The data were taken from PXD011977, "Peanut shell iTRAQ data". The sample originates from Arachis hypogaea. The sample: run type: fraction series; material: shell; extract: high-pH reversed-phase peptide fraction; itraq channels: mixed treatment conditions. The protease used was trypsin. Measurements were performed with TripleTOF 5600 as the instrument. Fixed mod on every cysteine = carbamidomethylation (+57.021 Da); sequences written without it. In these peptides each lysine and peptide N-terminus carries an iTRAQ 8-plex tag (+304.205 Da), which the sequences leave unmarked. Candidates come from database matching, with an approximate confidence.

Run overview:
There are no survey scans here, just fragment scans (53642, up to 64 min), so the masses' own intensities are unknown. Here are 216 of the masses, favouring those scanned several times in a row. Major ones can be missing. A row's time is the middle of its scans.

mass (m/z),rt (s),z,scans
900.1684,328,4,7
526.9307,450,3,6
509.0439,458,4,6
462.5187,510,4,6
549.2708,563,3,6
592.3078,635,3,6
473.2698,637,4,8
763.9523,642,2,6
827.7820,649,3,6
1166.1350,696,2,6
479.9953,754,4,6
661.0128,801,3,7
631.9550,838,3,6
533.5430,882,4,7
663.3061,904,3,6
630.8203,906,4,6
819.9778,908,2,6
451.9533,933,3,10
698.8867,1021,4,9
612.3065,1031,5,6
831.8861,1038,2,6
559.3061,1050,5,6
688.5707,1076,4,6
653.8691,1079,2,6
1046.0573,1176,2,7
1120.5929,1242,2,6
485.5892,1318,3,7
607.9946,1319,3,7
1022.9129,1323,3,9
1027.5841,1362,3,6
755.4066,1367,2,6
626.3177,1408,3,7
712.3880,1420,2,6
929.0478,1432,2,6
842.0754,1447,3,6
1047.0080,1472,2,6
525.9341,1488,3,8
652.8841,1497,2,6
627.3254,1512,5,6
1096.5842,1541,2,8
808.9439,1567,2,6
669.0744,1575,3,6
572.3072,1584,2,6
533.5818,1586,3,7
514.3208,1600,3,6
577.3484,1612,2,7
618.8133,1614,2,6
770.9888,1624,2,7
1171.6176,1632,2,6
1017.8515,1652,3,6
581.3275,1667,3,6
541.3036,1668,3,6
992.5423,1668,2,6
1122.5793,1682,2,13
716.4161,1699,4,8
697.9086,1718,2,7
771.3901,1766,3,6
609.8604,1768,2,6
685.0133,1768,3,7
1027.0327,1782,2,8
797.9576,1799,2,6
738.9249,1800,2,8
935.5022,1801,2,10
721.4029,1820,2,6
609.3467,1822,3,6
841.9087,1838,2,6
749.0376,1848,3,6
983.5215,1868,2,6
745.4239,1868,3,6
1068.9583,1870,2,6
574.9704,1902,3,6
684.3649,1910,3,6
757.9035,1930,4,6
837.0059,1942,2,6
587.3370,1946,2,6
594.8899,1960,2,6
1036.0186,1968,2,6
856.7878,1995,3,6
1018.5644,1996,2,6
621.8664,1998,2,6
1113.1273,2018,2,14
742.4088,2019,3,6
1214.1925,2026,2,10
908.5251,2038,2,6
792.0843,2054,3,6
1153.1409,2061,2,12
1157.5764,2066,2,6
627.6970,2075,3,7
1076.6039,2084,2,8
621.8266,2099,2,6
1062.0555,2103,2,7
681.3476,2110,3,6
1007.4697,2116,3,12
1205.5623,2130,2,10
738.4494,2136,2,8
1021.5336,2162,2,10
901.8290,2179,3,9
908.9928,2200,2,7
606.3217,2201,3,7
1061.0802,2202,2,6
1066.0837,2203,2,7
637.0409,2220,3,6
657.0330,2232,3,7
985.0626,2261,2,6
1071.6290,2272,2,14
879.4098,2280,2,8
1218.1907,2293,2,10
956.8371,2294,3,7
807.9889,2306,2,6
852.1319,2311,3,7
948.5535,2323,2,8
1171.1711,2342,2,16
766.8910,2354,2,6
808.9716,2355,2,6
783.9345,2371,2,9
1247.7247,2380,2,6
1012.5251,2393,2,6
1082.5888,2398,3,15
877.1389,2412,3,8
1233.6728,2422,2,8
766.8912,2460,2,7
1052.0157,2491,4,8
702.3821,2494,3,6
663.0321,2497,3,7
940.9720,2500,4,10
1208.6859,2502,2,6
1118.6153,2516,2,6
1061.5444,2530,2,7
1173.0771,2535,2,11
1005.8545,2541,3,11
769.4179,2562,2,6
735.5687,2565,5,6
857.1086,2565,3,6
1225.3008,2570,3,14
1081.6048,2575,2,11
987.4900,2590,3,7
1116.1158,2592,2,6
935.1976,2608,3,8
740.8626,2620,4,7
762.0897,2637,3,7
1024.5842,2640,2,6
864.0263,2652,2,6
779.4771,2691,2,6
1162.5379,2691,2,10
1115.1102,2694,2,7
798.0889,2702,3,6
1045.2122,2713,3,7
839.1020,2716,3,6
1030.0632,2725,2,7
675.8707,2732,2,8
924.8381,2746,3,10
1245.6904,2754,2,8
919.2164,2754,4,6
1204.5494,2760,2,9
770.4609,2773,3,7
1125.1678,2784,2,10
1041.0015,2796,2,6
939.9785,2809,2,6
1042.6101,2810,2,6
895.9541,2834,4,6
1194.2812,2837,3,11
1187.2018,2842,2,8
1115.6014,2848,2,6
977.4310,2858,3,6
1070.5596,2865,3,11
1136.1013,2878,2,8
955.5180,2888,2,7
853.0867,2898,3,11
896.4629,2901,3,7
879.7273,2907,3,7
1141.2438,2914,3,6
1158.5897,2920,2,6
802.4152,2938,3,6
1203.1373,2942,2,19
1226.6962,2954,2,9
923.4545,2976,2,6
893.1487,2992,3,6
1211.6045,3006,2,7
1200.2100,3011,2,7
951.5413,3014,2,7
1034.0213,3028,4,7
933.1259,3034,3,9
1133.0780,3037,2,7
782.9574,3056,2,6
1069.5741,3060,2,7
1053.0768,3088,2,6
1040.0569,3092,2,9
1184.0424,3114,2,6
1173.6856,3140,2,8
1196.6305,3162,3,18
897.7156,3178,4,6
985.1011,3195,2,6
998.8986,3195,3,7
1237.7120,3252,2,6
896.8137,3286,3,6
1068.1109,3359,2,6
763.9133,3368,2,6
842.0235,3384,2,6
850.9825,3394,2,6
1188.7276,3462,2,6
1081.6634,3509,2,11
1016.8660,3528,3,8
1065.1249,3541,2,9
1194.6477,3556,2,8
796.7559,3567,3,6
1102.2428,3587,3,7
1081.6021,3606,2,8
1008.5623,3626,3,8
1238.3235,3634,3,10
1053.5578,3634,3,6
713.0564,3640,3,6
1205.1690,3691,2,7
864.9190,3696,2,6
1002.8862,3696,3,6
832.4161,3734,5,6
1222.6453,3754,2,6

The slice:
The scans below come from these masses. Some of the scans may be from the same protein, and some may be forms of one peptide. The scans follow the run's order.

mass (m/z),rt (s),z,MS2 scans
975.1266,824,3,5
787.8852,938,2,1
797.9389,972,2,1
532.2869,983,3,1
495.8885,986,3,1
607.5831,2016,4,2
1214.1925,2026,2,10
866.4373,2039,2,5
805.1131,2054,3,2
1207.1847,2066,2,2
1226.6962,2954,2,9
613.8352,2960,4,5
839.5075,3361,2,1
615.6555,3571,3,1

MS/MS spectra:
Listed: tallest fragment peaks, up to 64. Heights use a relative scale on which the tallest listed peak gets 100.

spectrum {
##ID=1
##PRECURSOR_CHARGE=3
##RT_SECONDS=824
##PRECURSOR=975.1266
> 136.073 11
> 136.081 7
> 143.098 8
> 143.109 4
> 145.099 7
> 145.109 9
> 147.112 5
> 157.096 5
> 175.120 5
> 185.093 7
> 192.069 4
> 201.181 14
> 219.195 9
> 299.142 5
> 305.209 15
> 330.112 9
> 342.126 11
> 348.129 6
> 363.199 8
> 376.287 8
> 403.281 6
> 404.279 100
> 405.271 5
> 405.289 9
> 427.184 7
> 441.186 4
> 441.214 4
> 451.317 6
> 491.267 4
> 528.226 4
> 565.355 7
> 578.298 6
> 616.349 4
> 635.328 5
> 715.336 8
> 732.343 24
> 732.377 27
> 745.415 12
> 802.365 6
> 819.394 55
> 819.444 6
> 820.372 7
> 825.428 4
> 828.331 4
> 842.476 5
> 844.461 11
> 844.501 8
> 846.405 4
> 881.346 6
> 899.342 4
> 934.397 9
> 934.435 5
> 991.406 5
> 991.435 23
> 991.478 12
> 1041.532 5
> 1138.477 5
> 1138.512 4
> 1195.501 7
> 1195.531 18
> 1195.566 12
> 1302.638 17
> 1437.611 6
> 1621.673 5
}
Call: VPDEVSQN(deam)GAPSNQGFGDSPGSQSTR (prob. 80%)
Source protein: Protein TIC 40, chloroplastic (Ahy_A01g004188, A0A445EVH0), if the peptide is right
Labelled peaks: 157.10 internal-PS-CO | 175.12 y1 | 185.09 internal-PS | 342.13 internal-PDE | 363.20 y3 | 376.29 a1 | 404.28 b1 | 491.27 y4 | 528.23 internal-PDEVS | 578.30 y5 | 616.35 b3 | 715.34 y7-NH3 | 732.38 y7 | 745.42 b4 | 802.37 y8-NH3 | 819.39 y8 | 844.46 b5 | 934.44 y9 | 991.44 y10 | 1041.53 b7-H2O | 1138.51 y11 | 1195.53 y12 | 1302.64 b10 | 1437.61 y14

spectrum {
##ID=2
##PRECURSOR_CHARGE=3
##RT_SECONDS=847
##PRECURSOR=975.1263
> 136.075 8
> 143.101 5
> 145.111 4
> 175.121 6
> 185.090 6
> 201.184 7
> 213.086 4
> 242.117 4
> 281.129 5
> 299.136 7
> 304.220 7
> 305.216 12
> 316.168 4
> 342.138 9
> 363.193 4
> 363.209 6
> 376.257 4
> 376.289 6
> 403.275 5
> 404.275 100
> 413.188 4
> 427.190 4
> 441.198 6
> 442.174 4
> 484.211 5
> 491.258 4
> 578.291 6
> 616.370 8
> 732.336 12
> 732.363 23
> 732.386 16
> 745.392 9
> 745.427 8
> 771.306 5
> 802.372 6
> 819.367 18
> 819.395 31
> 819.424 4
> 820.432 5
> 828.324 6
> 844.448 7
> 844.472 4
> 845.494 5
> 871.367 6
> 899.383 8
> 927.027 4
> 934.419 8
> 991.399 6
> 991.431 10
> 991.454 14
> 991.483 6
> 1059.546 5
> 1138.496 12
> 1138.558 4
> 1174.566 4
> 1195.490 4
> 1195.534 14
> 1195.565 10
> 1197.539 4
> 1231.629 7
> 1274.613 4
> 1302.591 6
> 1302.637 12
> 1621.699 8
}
Call: VPDEVSQN(deam)GAPSNQGFGDSPGSQSTR (prob. 90%)
Source protein: Protein TIC 40, chloroplastic (Ahy_A01g004188, A0A445EVH0)
Labelled peaks: 175.12 y1 | 185.09 internal-PS | 213.09 internal-PD | 299.14 internal-PSN | 363.19 y3 | 376.29 a1 | 404.28 b1 | 427.19 internal-PSNQ | 441.20 internal-PDEV | 484.21 internal-PSNQG | 491.26 y4 | 578.29 y5 | 616.37 b3 | 732.36 y7 | 745.39 b4 | 802.37 y8-NH3 | 819.40 y8 | 844.47 b5 | 934.42 y9 | 991.45 y10 | 1059.55 b7 | 1138.50 y11 | 1174.57 b8 | 1195.53 y12 | 1231.63 b9 | 1302.64 b10 | 1621.70 y16

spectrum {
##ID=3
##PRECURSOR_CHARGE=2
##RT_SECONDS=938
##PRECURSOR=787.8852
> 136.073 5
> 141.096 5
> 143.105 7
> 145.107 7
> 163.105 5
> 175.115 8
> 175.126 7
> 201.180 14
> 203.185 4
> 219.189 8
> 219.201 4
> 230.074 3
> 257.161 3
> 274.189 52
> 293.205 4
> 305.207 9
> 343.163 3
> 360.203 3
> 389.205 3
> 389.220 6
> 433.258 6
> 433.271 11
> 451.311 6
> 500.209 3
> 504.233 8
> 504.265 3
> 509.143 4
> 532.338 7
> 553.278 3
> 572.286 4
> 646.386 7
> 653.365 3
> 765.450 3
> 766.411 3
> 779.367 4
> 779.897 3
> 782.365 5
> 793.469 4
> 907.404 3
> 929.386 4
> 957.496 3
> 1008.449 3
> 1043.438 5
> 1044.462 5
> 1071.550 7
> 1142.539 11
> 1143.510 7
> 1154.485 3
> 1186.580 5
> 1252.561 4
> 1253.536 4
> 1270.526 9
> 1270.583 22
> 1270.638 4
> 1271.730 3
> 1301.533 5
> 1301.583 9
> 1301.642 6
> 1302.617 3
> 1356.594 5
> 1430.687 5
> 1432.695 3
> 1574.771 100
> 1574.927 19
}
Call: QVNFYDDDVR (prob. 99%)
Source protein: Uncharacterized protein (Ahy_B06g080848, A0A444YJA2)
Labelled peaks: 136.07 immonium Y | 257.16 y2-NH3 | 274.19 y2 | 389.22 y3 | 433.27 b1 | 504.23 y4 | 532.34 b2 | 646.39 b3 | 779.37 prec-NH3²⁺ | 929.39 y7 | 1043.44 y8 | 1071.55 b6 | 1186.58 b7 | 1301.58 b8 | 1574.77 prec

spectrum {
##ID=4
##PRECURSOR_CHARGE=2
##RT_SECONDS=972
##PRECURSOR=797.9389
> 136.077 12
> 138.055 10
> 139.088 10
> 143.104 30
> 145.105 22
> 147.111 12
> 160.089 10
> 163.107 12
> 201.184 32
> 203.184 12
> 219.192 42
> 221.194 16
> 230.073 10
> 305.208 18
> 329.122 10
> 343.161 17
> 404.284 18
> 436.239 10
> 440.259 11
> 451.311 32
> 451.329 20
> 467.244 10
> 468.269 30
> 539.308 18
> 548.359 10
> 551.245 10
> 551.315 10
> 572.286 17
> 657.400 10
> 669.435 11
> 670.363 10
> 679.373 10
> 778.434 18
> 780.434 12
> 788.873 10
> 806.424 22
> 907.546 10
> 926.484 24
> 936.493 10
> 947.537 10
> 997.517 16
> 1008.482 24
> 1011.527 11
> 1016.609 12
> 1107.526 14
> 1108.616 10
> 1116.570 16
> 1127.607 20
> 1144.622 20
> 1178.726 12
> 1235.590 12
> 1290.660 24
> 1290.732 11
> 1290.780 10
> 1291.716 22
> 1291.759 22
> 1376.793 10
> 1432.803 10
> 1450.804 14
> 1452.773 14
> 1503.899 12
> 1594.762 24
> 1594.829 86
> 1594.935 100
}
Call: YAMQQAFK (prob. 98%)
Source protein: Protein TIC 40, chloroplastic (Ahy_A01g004188, A0A445EVH0)
Labelled peaks: 136.08 immonium Y | 451.31 y1 | 468.27 b1 | 539.31 b2 | 669.44 y3 | 670.36 b3 | 926.48 b5 | 997.52 b6 | 1127.61 y7

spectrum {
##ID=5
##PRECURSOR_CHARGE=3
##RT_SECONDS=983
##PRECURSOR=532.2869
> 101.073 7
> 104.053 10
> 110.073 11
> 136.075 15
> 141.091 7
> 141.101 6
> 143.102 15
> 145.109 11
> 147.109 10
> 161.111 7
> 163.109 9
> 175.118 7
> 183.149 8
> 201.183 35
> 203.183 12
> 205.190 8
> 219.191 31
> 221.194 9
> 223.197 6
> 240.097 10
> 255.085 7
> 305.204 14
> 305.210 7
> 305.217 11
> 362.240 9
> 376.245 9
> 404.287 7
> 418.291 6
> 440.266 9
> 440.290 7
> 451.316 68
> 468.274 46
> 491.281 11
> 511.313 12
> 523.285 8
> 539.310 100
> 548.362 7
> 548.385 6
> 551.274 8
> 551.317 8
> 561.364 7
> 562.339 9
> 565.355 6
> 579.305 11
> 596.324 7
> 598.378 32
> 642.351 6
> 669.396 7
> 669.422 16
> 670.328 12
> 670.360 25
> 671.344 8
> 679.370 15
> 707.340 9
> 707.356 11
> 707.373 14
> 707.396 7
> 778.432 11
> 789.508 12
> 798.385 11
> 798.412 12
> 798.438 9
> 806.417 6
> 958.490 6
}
Same neutral mass as scan 4, at another charge and at about the same time. The peaks in common include that scan's b1, b2, b3, y1 and y3.
Call: YAMQQAFK (prob. 99%)
Source protein: Protein TIC 40, chloroplastic (Ahy_A01g004188, A0A445EVH0)
Labelled peaks: 104.05 immonium M | 136.08 immonium Y | 305.21 cleaved tag | 451.32 y1 | 468.27 b1 | 511.31 a2 | 539.31 b2 | 598.38 y2 | 642.35 a3 | 669.42 y3 | 670.36 b3 | 798.41 b4

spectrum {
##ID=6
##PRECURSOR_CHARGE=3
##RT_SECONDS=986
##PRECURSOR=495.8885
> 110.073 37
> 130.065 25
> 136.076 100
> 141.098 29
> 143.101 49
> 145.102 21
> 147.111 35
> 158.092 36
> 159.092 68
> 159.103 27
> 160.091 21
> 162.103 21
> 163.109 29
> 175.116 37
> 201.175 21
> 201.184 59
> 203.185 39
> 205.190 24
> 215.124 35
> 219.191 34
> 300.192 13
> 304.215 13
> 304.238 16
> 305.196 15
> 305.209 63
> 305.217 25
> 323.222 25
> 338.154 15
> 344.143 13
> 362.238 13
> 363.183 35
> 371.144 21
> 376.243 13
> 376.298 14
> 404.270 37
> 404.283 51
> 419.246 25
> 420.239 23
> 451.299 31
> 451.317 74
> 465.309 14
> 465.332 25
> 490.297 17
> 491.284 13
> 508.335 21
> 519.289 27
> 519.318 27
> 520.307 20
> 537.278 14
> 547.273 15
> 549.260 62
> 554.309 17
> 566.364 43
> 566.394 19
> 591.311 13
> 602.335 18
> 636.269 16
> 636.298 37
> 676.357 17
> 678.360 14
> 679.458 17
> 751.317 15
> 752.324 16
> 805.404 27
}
Call: VDTDDSWMGR (prob. 99%)
Source protein: Uncharacterized protein (Ahy_B06g080848, A0A444YJA2)
Labelled peaks: 158.09 y1-NH3 | 159.09 immonium W | 175.12 y1 | 363.18 y3 | 404.28 b1 | 519.32 b2 | 549.26 y4 | 602.34 b3-H2O | 636.30 y5 | 751.32 y6

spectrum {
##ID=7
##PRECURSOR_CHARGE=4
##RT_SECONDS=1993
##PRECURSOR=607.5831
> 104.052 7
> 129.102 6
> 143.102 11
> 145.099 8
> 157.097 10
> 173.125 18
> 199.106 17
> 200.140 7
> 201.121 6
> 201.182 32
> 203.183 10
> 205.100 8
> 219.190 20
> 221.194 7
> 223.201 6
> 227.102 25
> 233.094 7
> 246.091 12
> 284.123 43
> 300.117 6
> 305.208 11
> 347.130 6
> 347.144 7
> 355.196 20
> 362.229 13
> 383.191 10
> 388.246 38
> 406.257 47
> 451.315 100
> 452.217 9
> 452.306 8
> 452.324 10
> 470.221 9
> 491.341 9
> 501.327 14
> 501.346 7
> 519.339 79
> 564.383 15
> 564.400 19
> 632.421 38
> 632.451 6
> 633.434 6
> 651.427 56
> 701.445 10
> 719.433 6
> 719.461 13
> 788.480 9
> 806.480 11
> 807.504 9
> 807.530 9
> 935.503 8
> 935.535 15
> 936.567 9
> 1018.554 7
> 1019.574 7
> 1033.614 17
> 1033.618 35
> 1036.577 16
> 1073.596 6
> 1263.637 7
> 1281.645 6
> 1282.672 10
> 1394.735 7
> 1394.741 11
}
Call: TILSSETMNIPEGVSIK (prob. 99%)
Source protein: Large ribosomal subunit protein uL6 alpha-beta domain-containing protein (Ahy_A04g020925, A0A445DIT9)
Labelled peaks: 104.05 immonium M | 129.10 internal-GV-CO | 157.10 internal-GV | 199.11 internal-PE-CO | 201.12 internal-LS | 205.10 internal-TM-CO | 227.10 internal-PE | 233.09 internal-TM | 246.09 internal-MN | 284.12 internal-PEG | 305.21 cleaved tag | 383.19 internal-PEGV | 406.26 b1 | 451.32 y1 | 470.22 internal-PEGVS | 491.34 a2 | 501.33 b2-H2O | 519.34 b2 | 564.40 y2 | 632.42 b3 | 633.43 y3-H2O | 651.43 y3 | 701.45 b4-H2O | 719.46 b4 | 788.48 b5-H2O | 806.48 b5 | 807.53 y5 | 935.54 b6 | 936.57 y6 | 1018.55 b7-H2O | 1033.62 y7 | 1036.58 b7 | 1263.64 b9-H2O | 1281.65 b9 | 1394.74 b10

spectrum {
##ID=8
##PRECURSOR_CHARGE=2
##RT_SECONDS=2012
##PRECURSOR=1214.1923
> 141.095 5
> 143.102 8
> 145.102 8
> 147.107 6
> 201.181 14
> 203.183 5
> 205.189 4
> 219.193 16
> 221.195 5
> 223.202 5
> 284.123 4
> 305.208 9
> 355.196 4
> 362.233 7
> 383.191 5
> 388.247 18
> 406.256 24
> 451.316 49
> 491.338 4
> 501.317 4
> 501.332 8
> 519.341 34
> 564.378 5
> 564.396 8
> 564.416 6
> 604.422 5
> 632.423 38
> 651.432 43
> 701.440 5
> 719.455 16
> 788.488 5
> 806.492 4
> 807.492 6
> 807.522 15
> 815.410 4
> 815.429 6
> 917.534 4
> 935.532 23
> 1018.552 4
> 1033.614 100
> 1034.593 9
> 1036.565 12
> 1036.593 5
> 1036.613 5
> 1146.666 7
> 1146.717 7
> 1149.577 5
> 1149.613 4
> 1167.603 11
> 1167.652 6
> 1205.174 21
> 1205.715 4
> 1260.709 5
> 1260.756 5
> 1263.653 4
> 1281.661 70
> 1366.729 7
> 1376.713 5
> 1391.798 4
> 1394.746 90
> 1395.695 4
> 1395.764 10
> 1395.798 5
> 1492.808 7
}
The same neutral mass as scan 7, in a different charge state and at about the same time. Recurring here: scan 7's b7, b9, b10, y1, y2, y3, y5 and y7.
Call: TILSSETMNIPEGVSIK (prob. 99%)
Source protein: Large ribosomal subunit protein uL6 alpha-beta domain-containing protein (Ahy_A04g020925, A0A445DIT9)
Labelled peaks: 284.12 internal-PEG | 383.19 internal-PEGV | 406.26 b1 | 451.32 y1 | 501.33 b2-H2O | 519.34 b2 | 564.40 y2 | 604.42 a3 | 632.42 b3 | 651.43 y3 | 701.44 b4-H2O | 719.46 b4 | 788.49 b5-H2O | 806.49 b5 | 807.52 y5 | 917.53 b6-H2O | 935.53 b6 | 1033.61 y7 | 1036.59 b7 | 1146.72 y8 | 1149.61 b8-H2O | 1167.60 b8 | 1205.17 prec-H2O²⁺ | 1260.76 y9 | 1263.65 b9-H2O | 1281.66 b9 | 1376.71 b10-H2O | 1391.80 y10 | 1394.75 b10 | 1492.81 y11

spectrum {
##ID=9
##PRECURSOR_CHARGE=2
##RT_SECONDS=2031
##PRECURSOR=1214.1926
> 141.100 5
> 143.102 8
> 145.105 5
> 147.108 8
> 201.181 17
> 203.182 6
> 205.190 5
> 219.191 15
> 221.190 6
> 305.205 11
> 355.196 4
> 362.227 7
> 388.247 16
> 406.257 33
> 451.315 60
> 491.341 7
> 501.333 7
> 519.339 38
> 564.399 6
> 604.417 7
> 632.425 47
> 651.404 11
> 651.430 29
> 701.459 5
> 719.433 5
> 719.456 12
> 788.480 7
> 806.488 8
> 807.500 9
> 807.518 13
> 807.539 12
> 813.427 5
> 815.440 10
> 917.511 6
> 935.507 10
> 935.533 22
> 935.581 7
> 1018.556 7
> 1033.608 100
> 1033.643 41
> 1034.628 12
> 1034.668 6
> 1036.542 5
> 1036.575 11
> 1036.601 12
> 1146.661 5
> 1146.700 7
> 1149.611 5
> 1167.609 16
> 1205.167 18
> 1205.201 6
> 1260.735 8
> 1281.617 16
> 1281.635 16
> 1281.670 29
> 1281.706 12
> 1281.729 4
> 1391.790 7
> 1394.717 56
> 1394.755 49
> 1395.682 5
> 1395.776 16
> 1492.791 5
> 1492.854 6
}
Same precursor as scan 8 and at about the same time. Recurring here: scan 8's y1, y2, y3, y5, y7, y8, y9 and y10.
Call: TILSSETMNIPEGVSIK (prob. 99%)
Source protein: Large ribosomal subunit protein uL6 alpha-beta domain-containing protein (Ahy_A04g020925, A0A445DIT9)
Labelled peaks: 406.26 b1 | 451.32 y1 | 491.34 a2 | 501.33 b2-H2O | 519.34 b2 | 564.40 y2 | 632.43 b3 | 651.43 y3 | 701.46 b4-H2O | 719.46 b4 | 788.48 b5-H2O | 806.49 b5 | 807.52 y5 | 917.51 b6-H2O | 935.53 b6 | 1018.56 b7-H2O | 1033.61 y7 | 1036.58 b7 | 1146.70 y8 | 1149.61 b8-H2O | 1167.61 b8 | 1205.17 prec-H2O²⁺ | 1260.74 y9 | 1281.67 b9 | 1391.79 y10 | 1394.76 b10 | 1492.85 y11

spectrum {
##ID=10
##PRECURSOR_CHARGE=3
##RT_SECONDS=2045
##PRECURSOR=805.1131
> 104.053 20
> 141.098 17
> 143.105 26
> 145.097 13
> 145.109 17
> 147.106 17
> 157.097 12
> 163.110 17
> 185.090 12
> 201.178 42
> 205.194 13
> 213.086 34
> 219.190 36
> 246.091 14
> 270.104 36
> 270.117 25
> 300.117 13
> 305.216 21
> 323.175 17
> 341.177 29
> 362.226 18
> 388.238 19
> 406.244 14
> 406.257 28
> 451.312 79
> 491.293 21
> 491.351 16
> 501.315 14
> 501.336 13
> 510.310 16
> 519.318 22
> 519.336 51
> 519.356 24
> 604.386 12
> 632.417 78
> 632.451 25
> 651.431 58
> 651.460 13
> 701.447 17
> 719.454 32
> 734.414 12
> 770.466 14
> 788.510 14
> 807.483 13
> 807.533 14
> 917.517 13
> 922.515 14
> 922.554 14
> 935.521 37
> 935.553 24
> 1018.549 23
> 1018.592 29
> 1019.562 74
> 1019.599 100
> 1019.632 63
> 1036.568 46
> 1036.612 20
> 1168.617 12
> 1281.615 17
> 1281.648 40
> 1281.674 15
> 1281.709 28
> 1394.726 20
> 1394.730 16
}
Call: TILSSETMNIPDGVSIK (prob. 99%)
Source protein: a variant or close relative of Large ribosomal subunit protein uL6 alpha-beta domain-containing protein (Ahy_A04g020925, A0A445DIT9)
Labelled peaks: 104.05 immonium M | 157.10 internal-GV | 185.09 internal-PD-CO | 213.09 internal-PD | 246.09 internal-MN | 270.10 internal-PDG | 406.26 b1 | 451.31 y1 | 491.35 a2 | 501.34 b2-H2O | 510.31 y7²⁺ | 519.34 b2 | 632.42 b3 | 651.43 y3 | 701.45 b4-H2O | 719.45 b4 | 807.53 y5 | 917.52 b6-H2O | 922.55 y6 | 935.52 b6 | 1018.59 b7-H2O | 1019.60 y7 | 1036.57 b7 | 1281.67 b9 | 1394.73 b10

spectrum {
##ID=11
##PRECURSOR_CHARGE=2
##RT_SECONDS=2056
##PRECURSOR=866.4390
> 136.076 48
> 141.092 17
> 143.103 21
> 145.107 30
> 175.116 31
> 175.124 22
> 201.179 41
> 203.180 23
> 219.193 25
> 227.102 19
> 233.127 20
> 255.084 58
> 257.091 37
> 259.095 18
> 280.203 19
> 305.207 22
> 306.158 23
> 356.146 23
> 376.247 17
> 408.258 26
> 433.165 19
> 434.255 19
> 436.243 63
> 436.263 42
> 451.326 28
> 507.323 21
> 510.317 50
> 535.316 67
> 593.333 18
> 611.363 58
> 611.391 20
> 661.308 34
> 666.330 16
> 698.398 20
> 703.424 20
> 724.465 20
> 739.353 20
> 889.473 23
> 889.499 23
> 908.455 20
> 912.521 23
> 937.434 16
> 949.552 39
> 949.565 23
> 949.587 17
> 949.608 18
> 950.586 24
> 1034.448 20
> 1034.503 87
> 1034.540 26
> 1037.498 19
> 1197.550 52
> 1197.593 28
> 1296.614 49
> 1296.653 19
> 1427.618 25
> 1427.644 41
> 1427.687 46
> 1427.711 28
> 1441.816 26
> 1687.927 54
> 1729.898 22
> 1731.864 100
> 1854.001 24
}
Call: MVYPYLPEEMR (prob. 99%)
Source protein: Protein TIC 40, chloroplastic (Ahy_A01g004188, A0A445EVH0)
Labelled peaks: 136.08 immonium Y | 175.12 y1 | 306.16 y2 | 408.26 a1 | 436.24 b1 | 507.32 a2 | 535.32 b2 | 661.31 y5 | 698.40 b3 | 937.43 y7 | 1034.50 y8 | 1197.55 y9 | 1296.61 y10 | 1731.86 prec

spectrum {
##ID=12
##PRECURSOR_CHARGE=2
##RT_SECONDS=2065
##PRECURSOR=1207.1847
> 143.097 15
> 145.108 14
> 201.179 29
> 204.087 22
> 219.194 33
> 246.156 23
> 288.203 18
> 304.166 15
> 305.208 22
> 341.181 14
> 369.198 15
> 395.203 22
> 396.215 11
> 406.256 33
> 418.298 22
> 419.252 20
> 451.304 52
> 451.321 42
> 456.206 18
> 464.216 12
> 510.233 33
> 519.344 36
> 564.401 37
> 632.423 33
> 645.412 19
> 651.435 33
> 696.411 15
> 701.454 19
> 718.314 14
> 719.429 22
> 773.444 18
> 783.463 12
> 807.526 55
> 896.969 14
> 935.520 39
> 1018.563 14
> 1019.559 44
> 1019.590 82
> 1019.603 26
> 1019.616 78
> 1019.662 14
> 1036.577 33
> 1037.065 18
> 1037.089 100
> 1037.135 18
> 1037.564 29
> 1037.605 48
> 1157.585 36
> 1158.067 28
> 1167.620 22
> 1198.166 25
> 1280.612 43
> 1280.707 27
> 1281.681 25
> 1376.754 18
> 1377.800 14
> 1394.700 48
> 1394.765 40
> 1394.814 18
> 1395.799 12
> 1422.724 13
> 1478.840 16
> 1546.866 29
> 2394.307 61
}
The same neutral mass as scan 10, at another charge and at about the same time. Shared peaks include scan 10's b3, b6, b7, b9, y1, y3, y5 and y7.
Call: TILSSETMNIPDGVSIK (prob. 99%)
Source protein: a variant or close relative of Large ribosomal subunit protein uL6 alpha-beta domain-containing protein (Ahy_A04g020925, A0A445DIT9)
Labelled peaks: 406.26 b1 | 451.32 y1 | 456.21 internal-PDGVS | 519.34 b2 | 564.40 y2 | 632.42 b3 | 651.44 y3 | 701.45 b4-H2O | 807.53 y5 | 935.52 b6 | 1018.56 b7-H2O | 1019.60 y7 | 1036.58 b7 | 1167.62 b8 | 1198.17 prec-H2O²⁺ | 1281.68 b9 | 1376.75 b10-H2O | 1394.77 b10 | 1478.84 y11

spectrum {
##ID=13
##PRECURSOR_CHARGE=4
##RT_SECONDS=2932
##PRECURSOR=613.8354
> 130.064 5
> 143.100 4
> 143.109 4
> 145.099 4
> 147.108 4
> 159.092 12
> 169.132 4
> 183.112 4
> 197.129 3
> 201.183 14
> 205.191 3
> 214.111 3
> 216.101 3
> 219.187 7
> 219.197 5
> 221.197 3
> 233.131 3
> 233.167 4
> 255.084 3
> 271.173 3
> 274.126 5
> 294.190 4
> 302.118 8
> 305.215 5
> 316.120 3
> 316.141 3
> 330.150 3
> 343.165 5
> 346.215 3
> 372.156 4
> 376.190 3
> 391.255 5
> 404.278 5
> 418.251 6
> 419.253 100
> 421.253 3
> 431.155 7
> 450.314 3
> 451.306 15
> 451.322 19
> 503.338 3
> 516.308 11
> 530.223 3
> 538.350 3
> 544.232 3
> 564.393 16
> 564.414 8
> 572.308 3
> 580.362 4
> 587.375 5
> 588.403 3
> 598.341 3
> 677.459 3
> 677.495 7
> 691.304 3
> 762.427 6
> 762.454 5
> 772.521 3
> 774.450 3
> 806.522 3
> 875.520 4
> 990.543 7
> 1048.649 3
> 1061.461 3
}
Call: NPVFLDWEVNEQLLK (prob. 99%)
Source protein: Complex III subunit II (Ahy_A03g014535, A0A445DY18)
Labelled peaks: 159.09 immonium W | 169.13 internal-PV-CO | 197.13 internal-PV | 305.22 cleaved tag | 391.26 a1 | 419.25 b1 | 431.16 internal-DWE | 451.32 y1 | 516.31 b2 | 530.22 internal-DWEV | 564.39 y2 | 572.31 internal-PVFLD | 587.38 a3 | 598.34 b3-NH3 | 677.50 y3 | 762.45 b4 | 875.52 b5 | 990.54 b6 | 1048.65 y6

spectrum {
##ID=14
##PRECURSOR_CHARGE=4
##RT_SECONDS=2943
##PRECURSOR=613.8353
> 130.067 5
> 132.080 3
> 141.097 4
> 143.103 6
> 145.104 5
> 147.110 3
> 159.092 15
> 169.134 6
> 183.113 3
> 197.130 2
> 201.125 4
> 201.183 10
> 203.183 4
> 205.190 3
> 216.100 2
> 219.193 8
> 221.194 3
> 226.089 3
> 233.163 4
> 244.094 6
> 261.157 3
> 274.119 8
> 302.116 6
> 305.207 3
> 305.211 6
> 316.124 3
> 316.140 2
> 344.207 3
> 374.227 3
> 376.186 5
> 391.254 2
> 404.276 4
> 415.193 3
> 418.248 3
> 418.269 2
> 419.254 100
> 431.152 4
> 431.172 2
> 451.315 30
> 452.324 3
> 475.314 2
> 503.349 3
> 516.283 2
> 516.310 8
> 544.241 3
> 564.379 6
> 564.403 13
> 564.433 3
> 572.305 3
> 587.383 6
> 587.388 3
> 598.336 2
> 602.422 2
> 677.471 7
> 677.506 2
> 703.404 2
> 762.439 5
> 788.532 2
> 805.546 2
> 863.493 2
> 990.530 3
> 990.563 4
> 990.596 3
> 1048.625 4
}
Same precursor as scan 13 and at about the same time. Shared peaks include that scan's b1, b2, b4, b6, y1, y2 and y6.
Call: NPVFLDWEVNEQLLK (prob. 99%)
Source protein: Complex III subunit II (Ahy_A03g014535, A0A445DY18)
Labelled peaks: 159.09 immonium W | 169.13 internal-PV-CO | 197.13 internal-PV | 216.10 internal-NE-CO | 233.16 internal-FL-CO | 244.09 internal-NE | 261.16 internal-FL | 274.12 internal-DW-CO | 302.12 internal-DW | 305.21 cleaved tag | 376.19 internal-FLD | 391.25 a1 | 419.25 b1 | 451.32 y1 | 516.31 b2 | 544.24 internal-LDWE | 564.40 y2 | 572.31 internal-PVFLD | 587.38 a3 | 762.44 b4 | 788.53 y4-NH3 | 805.55 y4 | 990.56 b6 | 1048.63 y6

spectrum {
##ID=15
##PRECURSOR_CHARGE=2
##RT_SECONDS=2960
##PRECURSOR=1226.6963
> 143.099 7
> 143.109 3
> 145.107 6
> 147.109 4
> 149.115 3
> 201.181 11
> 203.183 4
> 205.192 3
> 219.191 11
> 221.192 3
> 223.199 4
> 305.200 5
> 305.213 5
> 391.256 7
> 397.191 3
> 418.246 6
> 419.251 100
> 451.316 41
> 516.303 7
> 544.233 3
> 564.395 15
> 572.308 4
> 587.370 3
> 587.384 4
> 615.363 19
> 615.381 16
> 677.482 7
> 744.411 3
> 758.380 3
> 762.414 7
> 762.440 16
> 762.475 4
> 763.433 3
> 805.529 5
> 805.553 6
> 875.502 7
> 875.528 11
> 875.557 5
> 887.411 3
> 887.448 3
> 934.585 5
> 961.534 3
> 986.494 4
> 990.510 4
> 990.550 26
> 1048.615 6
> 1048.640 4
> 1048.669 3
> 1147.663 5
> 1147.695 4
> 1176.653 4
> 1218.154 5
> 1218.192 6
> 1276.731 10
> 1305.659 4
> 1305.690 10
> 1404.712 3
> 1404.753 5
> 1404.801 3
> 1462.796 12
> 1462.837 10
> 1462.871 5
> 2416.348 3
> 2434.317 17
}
The same neutral mass as scan 13, at another charge and at about the same time. Shared peaks include scan 13's b2, b4, b5, b6, y1, y2, y3 and y6.
Call: NPVFLDWEVNEQLLK (prob. 99%)
Source protein: Complex III subunit II (Ahy_A03g014535, A0A445DY18)
Labelled peaks: 305.21 cleaved tag | 391.26 a1 | 419.25 b1 | 451.32 y1 | 516.30 b2 | 564.40 y2 | 572.31 internal-PVFLD | 587.38 a3 | 615.38 b3 | 677.48 y3 | 758.38 internal-PVFLDW | 762.44 b4 | 805.55 y4 | 875.53 b5 | 934.59 y5 | 990.55 b6 | 1048.64 y6 | 1147.70 y7 | 1176.65 b7 | 1218.19 prec-NH3²⁺ | 1276.73 y8 | 1305.69 b8 | 1404.75 b9 | 1462.84 y9

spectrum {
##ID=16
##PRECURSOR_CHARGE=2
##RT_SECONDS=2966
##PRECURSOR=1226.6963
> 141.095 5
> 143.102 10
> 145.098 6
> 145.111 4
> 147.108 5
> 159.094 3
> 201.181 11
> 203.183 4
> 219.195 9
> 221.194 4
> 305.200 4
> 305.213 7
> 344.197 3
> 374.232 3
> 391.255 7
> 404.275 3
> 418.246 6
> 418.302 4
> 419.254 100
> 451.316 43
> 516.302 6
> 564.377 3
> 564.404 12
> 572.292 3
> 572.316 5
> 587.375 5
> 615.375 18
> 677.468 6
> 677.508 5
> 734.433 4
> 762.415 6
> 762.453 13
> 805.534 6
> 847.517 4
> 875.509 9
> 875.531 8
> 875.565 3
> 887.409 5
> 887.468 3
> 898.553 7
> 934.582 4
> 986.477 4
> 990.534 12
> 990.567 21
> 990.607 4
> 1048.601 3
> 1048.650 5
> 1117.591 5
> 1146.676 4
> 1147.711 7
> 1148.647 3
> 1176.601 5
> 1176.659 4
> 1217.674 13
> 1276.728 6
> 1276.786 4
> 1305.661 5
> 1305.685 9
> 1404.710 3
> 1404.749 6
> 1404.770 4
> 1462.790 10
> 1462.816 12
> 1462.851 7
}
The same precursor as scan 15 and at about the same time. Shared peaks include that scan's b9, y1, y2, y5, y6, y7, y8 and y9.
Call: NPVFLDWEVNEQLLK (prob. 99%)
Source protein: Complex III subunit II (Ahy_A03g014535, A0A445DY18)
Labelled peaks: 159.09 immonium W | 305.21 cleaved tag | 344.20 internal-PVF | 391.26 a1 | 419.25 b1 | 451.32 y1 | 516.30 b2 | 564.40 y2 | 587.38 a3 | 615.38 b3 | 762.45 b4 | 805.53 y4 | 875.53 b5 | 934.58 y5 | 990.57 b6 | 1048.65 y6 | 1147.71 y7 | 1217.67 prec-H2O²⁺ | 1276.73 y8 | 1305.69 b8 | 1404.75 b9 | 1462.82 y9

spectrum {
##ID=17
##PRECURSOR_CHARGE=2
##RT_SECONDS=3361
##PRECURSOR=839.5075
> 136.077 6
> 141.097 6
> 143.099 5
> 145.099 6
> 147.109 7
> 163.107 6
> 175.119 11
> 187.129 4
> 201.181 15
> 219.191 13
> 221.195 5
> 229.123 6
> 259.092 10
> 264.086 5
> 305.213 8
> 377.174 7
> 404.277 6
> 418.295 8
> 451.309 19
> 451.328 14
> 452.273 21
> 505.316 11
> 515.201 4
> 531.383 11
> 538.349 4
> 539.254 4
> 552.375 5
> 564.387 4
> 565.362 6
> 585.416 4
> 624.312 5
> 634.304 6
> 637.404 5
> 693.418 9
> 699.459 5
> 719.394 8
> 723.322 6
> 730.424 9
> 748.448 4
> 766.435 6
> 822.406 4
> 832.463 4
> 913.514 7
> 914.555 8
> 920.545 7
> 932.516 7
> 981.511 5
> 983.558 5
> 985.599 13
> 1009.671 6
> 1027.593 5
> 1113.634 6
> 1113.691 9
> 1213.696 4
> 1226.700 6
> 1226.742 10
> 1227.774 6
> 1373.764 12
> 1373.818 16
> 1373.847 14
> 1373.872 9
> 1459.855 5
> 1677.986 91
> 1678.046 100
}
Call: FLQAESLLLLAR (prob. 90%)
Source protein: SEC7 domain-containing protein (Ahy_B03g063060, A0A444ZWA1)
Labelled peaks: 175.12 y1 | 305.21 cleaved tag | 452.27 b1 | 565.36 b2 | 585.42 y5 | 693.42 b3 | 914.56 y8 | 985.60 y9 | 1226.74 y11

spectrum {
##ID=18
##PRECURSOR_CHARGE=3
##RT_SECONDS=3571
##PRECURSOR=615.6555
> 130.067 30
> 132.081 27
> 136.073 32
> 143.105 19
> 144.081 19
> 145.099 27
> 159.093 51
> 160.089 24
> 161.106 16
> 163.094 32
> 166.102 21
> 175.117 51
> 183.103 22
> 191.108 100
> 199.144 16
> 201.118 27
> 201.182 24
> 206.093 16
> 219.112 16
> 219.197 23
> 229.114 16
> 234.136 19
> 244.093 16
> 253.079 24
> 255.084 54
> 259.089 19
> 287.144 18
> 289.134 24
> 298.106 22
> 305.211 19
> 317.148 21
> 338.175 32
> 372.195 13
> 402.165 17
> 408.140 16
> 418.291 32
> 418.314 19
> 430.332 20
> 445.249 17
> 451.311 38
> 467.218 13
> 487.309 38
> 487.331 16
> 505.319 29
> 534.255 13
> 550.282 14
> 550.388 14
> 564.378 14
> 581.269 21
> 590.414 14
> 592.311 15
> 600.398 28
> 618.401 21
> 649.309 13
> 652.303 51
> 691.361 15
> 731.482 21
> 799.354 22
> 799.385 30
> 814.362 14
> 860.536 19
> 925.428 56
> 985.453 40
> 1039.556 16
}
Call: ISLLEWFANEYR (prob. 99%)
Source protein: eRF1/Pelota-like N-terminal domain-containing protein (Ahy_A05g022579, A0A445D0X9)
Labelled peaks: 136.07 immonium Y | 159.09 immonium W | 175.12 y1 | 305.21 cleaved tag | 338.18 y2 | 418.29 b1 | 467.22 y3 | 487.31 b2-H2O | 505.32 b2 | 581.27 y4 | 590.41 a3 | 600.40 b3-H2O | 618.40 b3 | 652.30 y5 | 731.48 b4 | 799.39 y6 | 860.54 b5 | 985.45 y7

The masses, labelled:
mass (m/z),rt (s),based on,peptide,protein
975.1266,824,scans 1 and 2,VPDEVSQN(deam)GAPSNQGFGDSPGSQSTR,"Protein TIC 40, chloroplastic (A0A445EVH0)"
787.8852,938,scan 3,QVNFYDDDVR,Uncharacterized protein (A0A444YJA2)
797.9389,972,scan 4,YAMQQAFK,"Protein TIC 40, chloroplastic (A0A445EVH0)"
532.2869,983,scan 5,YAMQQAFK,"Protein TIC 40, chloroplastic (A0A445EVH0)"
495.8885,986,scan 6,VDTDDSWMGR,Uncharacterized protein (A0A444YJA2)
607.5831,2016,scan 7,TILSSETMNIPEGVSIK,Large ribosomal subunit protein uL6 alpha-beta domain-containing protein (A0A445DIT9)
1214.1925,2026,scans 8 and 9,TILSSETMNIPEGVSIK,Large ribosomal subunit protein uL6 alpha-beta domain-containing protein (A0A445DIT9)
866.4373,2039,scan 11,MVYPYLPEEMR,"Protein TIC 40, chloroplastic (A0A445EVH0)"
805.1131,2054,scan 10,TILSSETMNIPDGVSIK,a variant or close relative of Large ribosomal subunit protein uL6 alpha-beta domain-containing protein (A0A445DIT9)
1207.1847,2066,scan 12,TILSSETMNIPDGVSIK,a variant or close relative of Large ribosomal subunit protein uL6 alpha-beta domain-containing protein (A0A445DIT9)
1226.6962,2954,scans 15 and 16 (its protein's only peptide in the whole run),NPVFLDWEVNEQLLK,Complex III subunit II (A0A445DY18) (rests on one peptide)
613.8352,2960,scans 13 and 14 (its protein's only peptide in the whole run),NPVFLDWEVNEQLLK,Complex III subunit II (A0A445DY18) (rests on one peptide)
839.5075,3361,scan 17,FLQAESLLLLAR,SEC7 domain-containing protein (A0A444ZWA1)
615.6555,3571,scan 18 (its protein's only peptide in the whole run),ISLLEWFANEYR,eRF1/Pelota-like N-terminal domain-containing protein (A0A445D0X9) (rests on one peptide)

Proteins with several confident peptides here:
- Scans 2, 4, 5 and 11: 3 peptides of Protein TIC 40, chloroplastic (Ahy_A01g004188, A0A445EVH0). These scans cover residues 26-33, 158-183 and 204-214 of its 336 residues. Scan 1 may belong here too.
- Scans 3 and 6: 2 peptides of Uncharacterized protein (Ahy_B06g080848, A0A444YJA2). These scans cover residues 89-98 and 831-840 of its 1353 residues.
- Scans 7, 8, 9, 10 and 12: 2 peptides of Large ribosomal subunit protein uL6 alpha-beta domain-containing protein (Ahy_A04g020925, A0A445DIT9) or of its close relatives.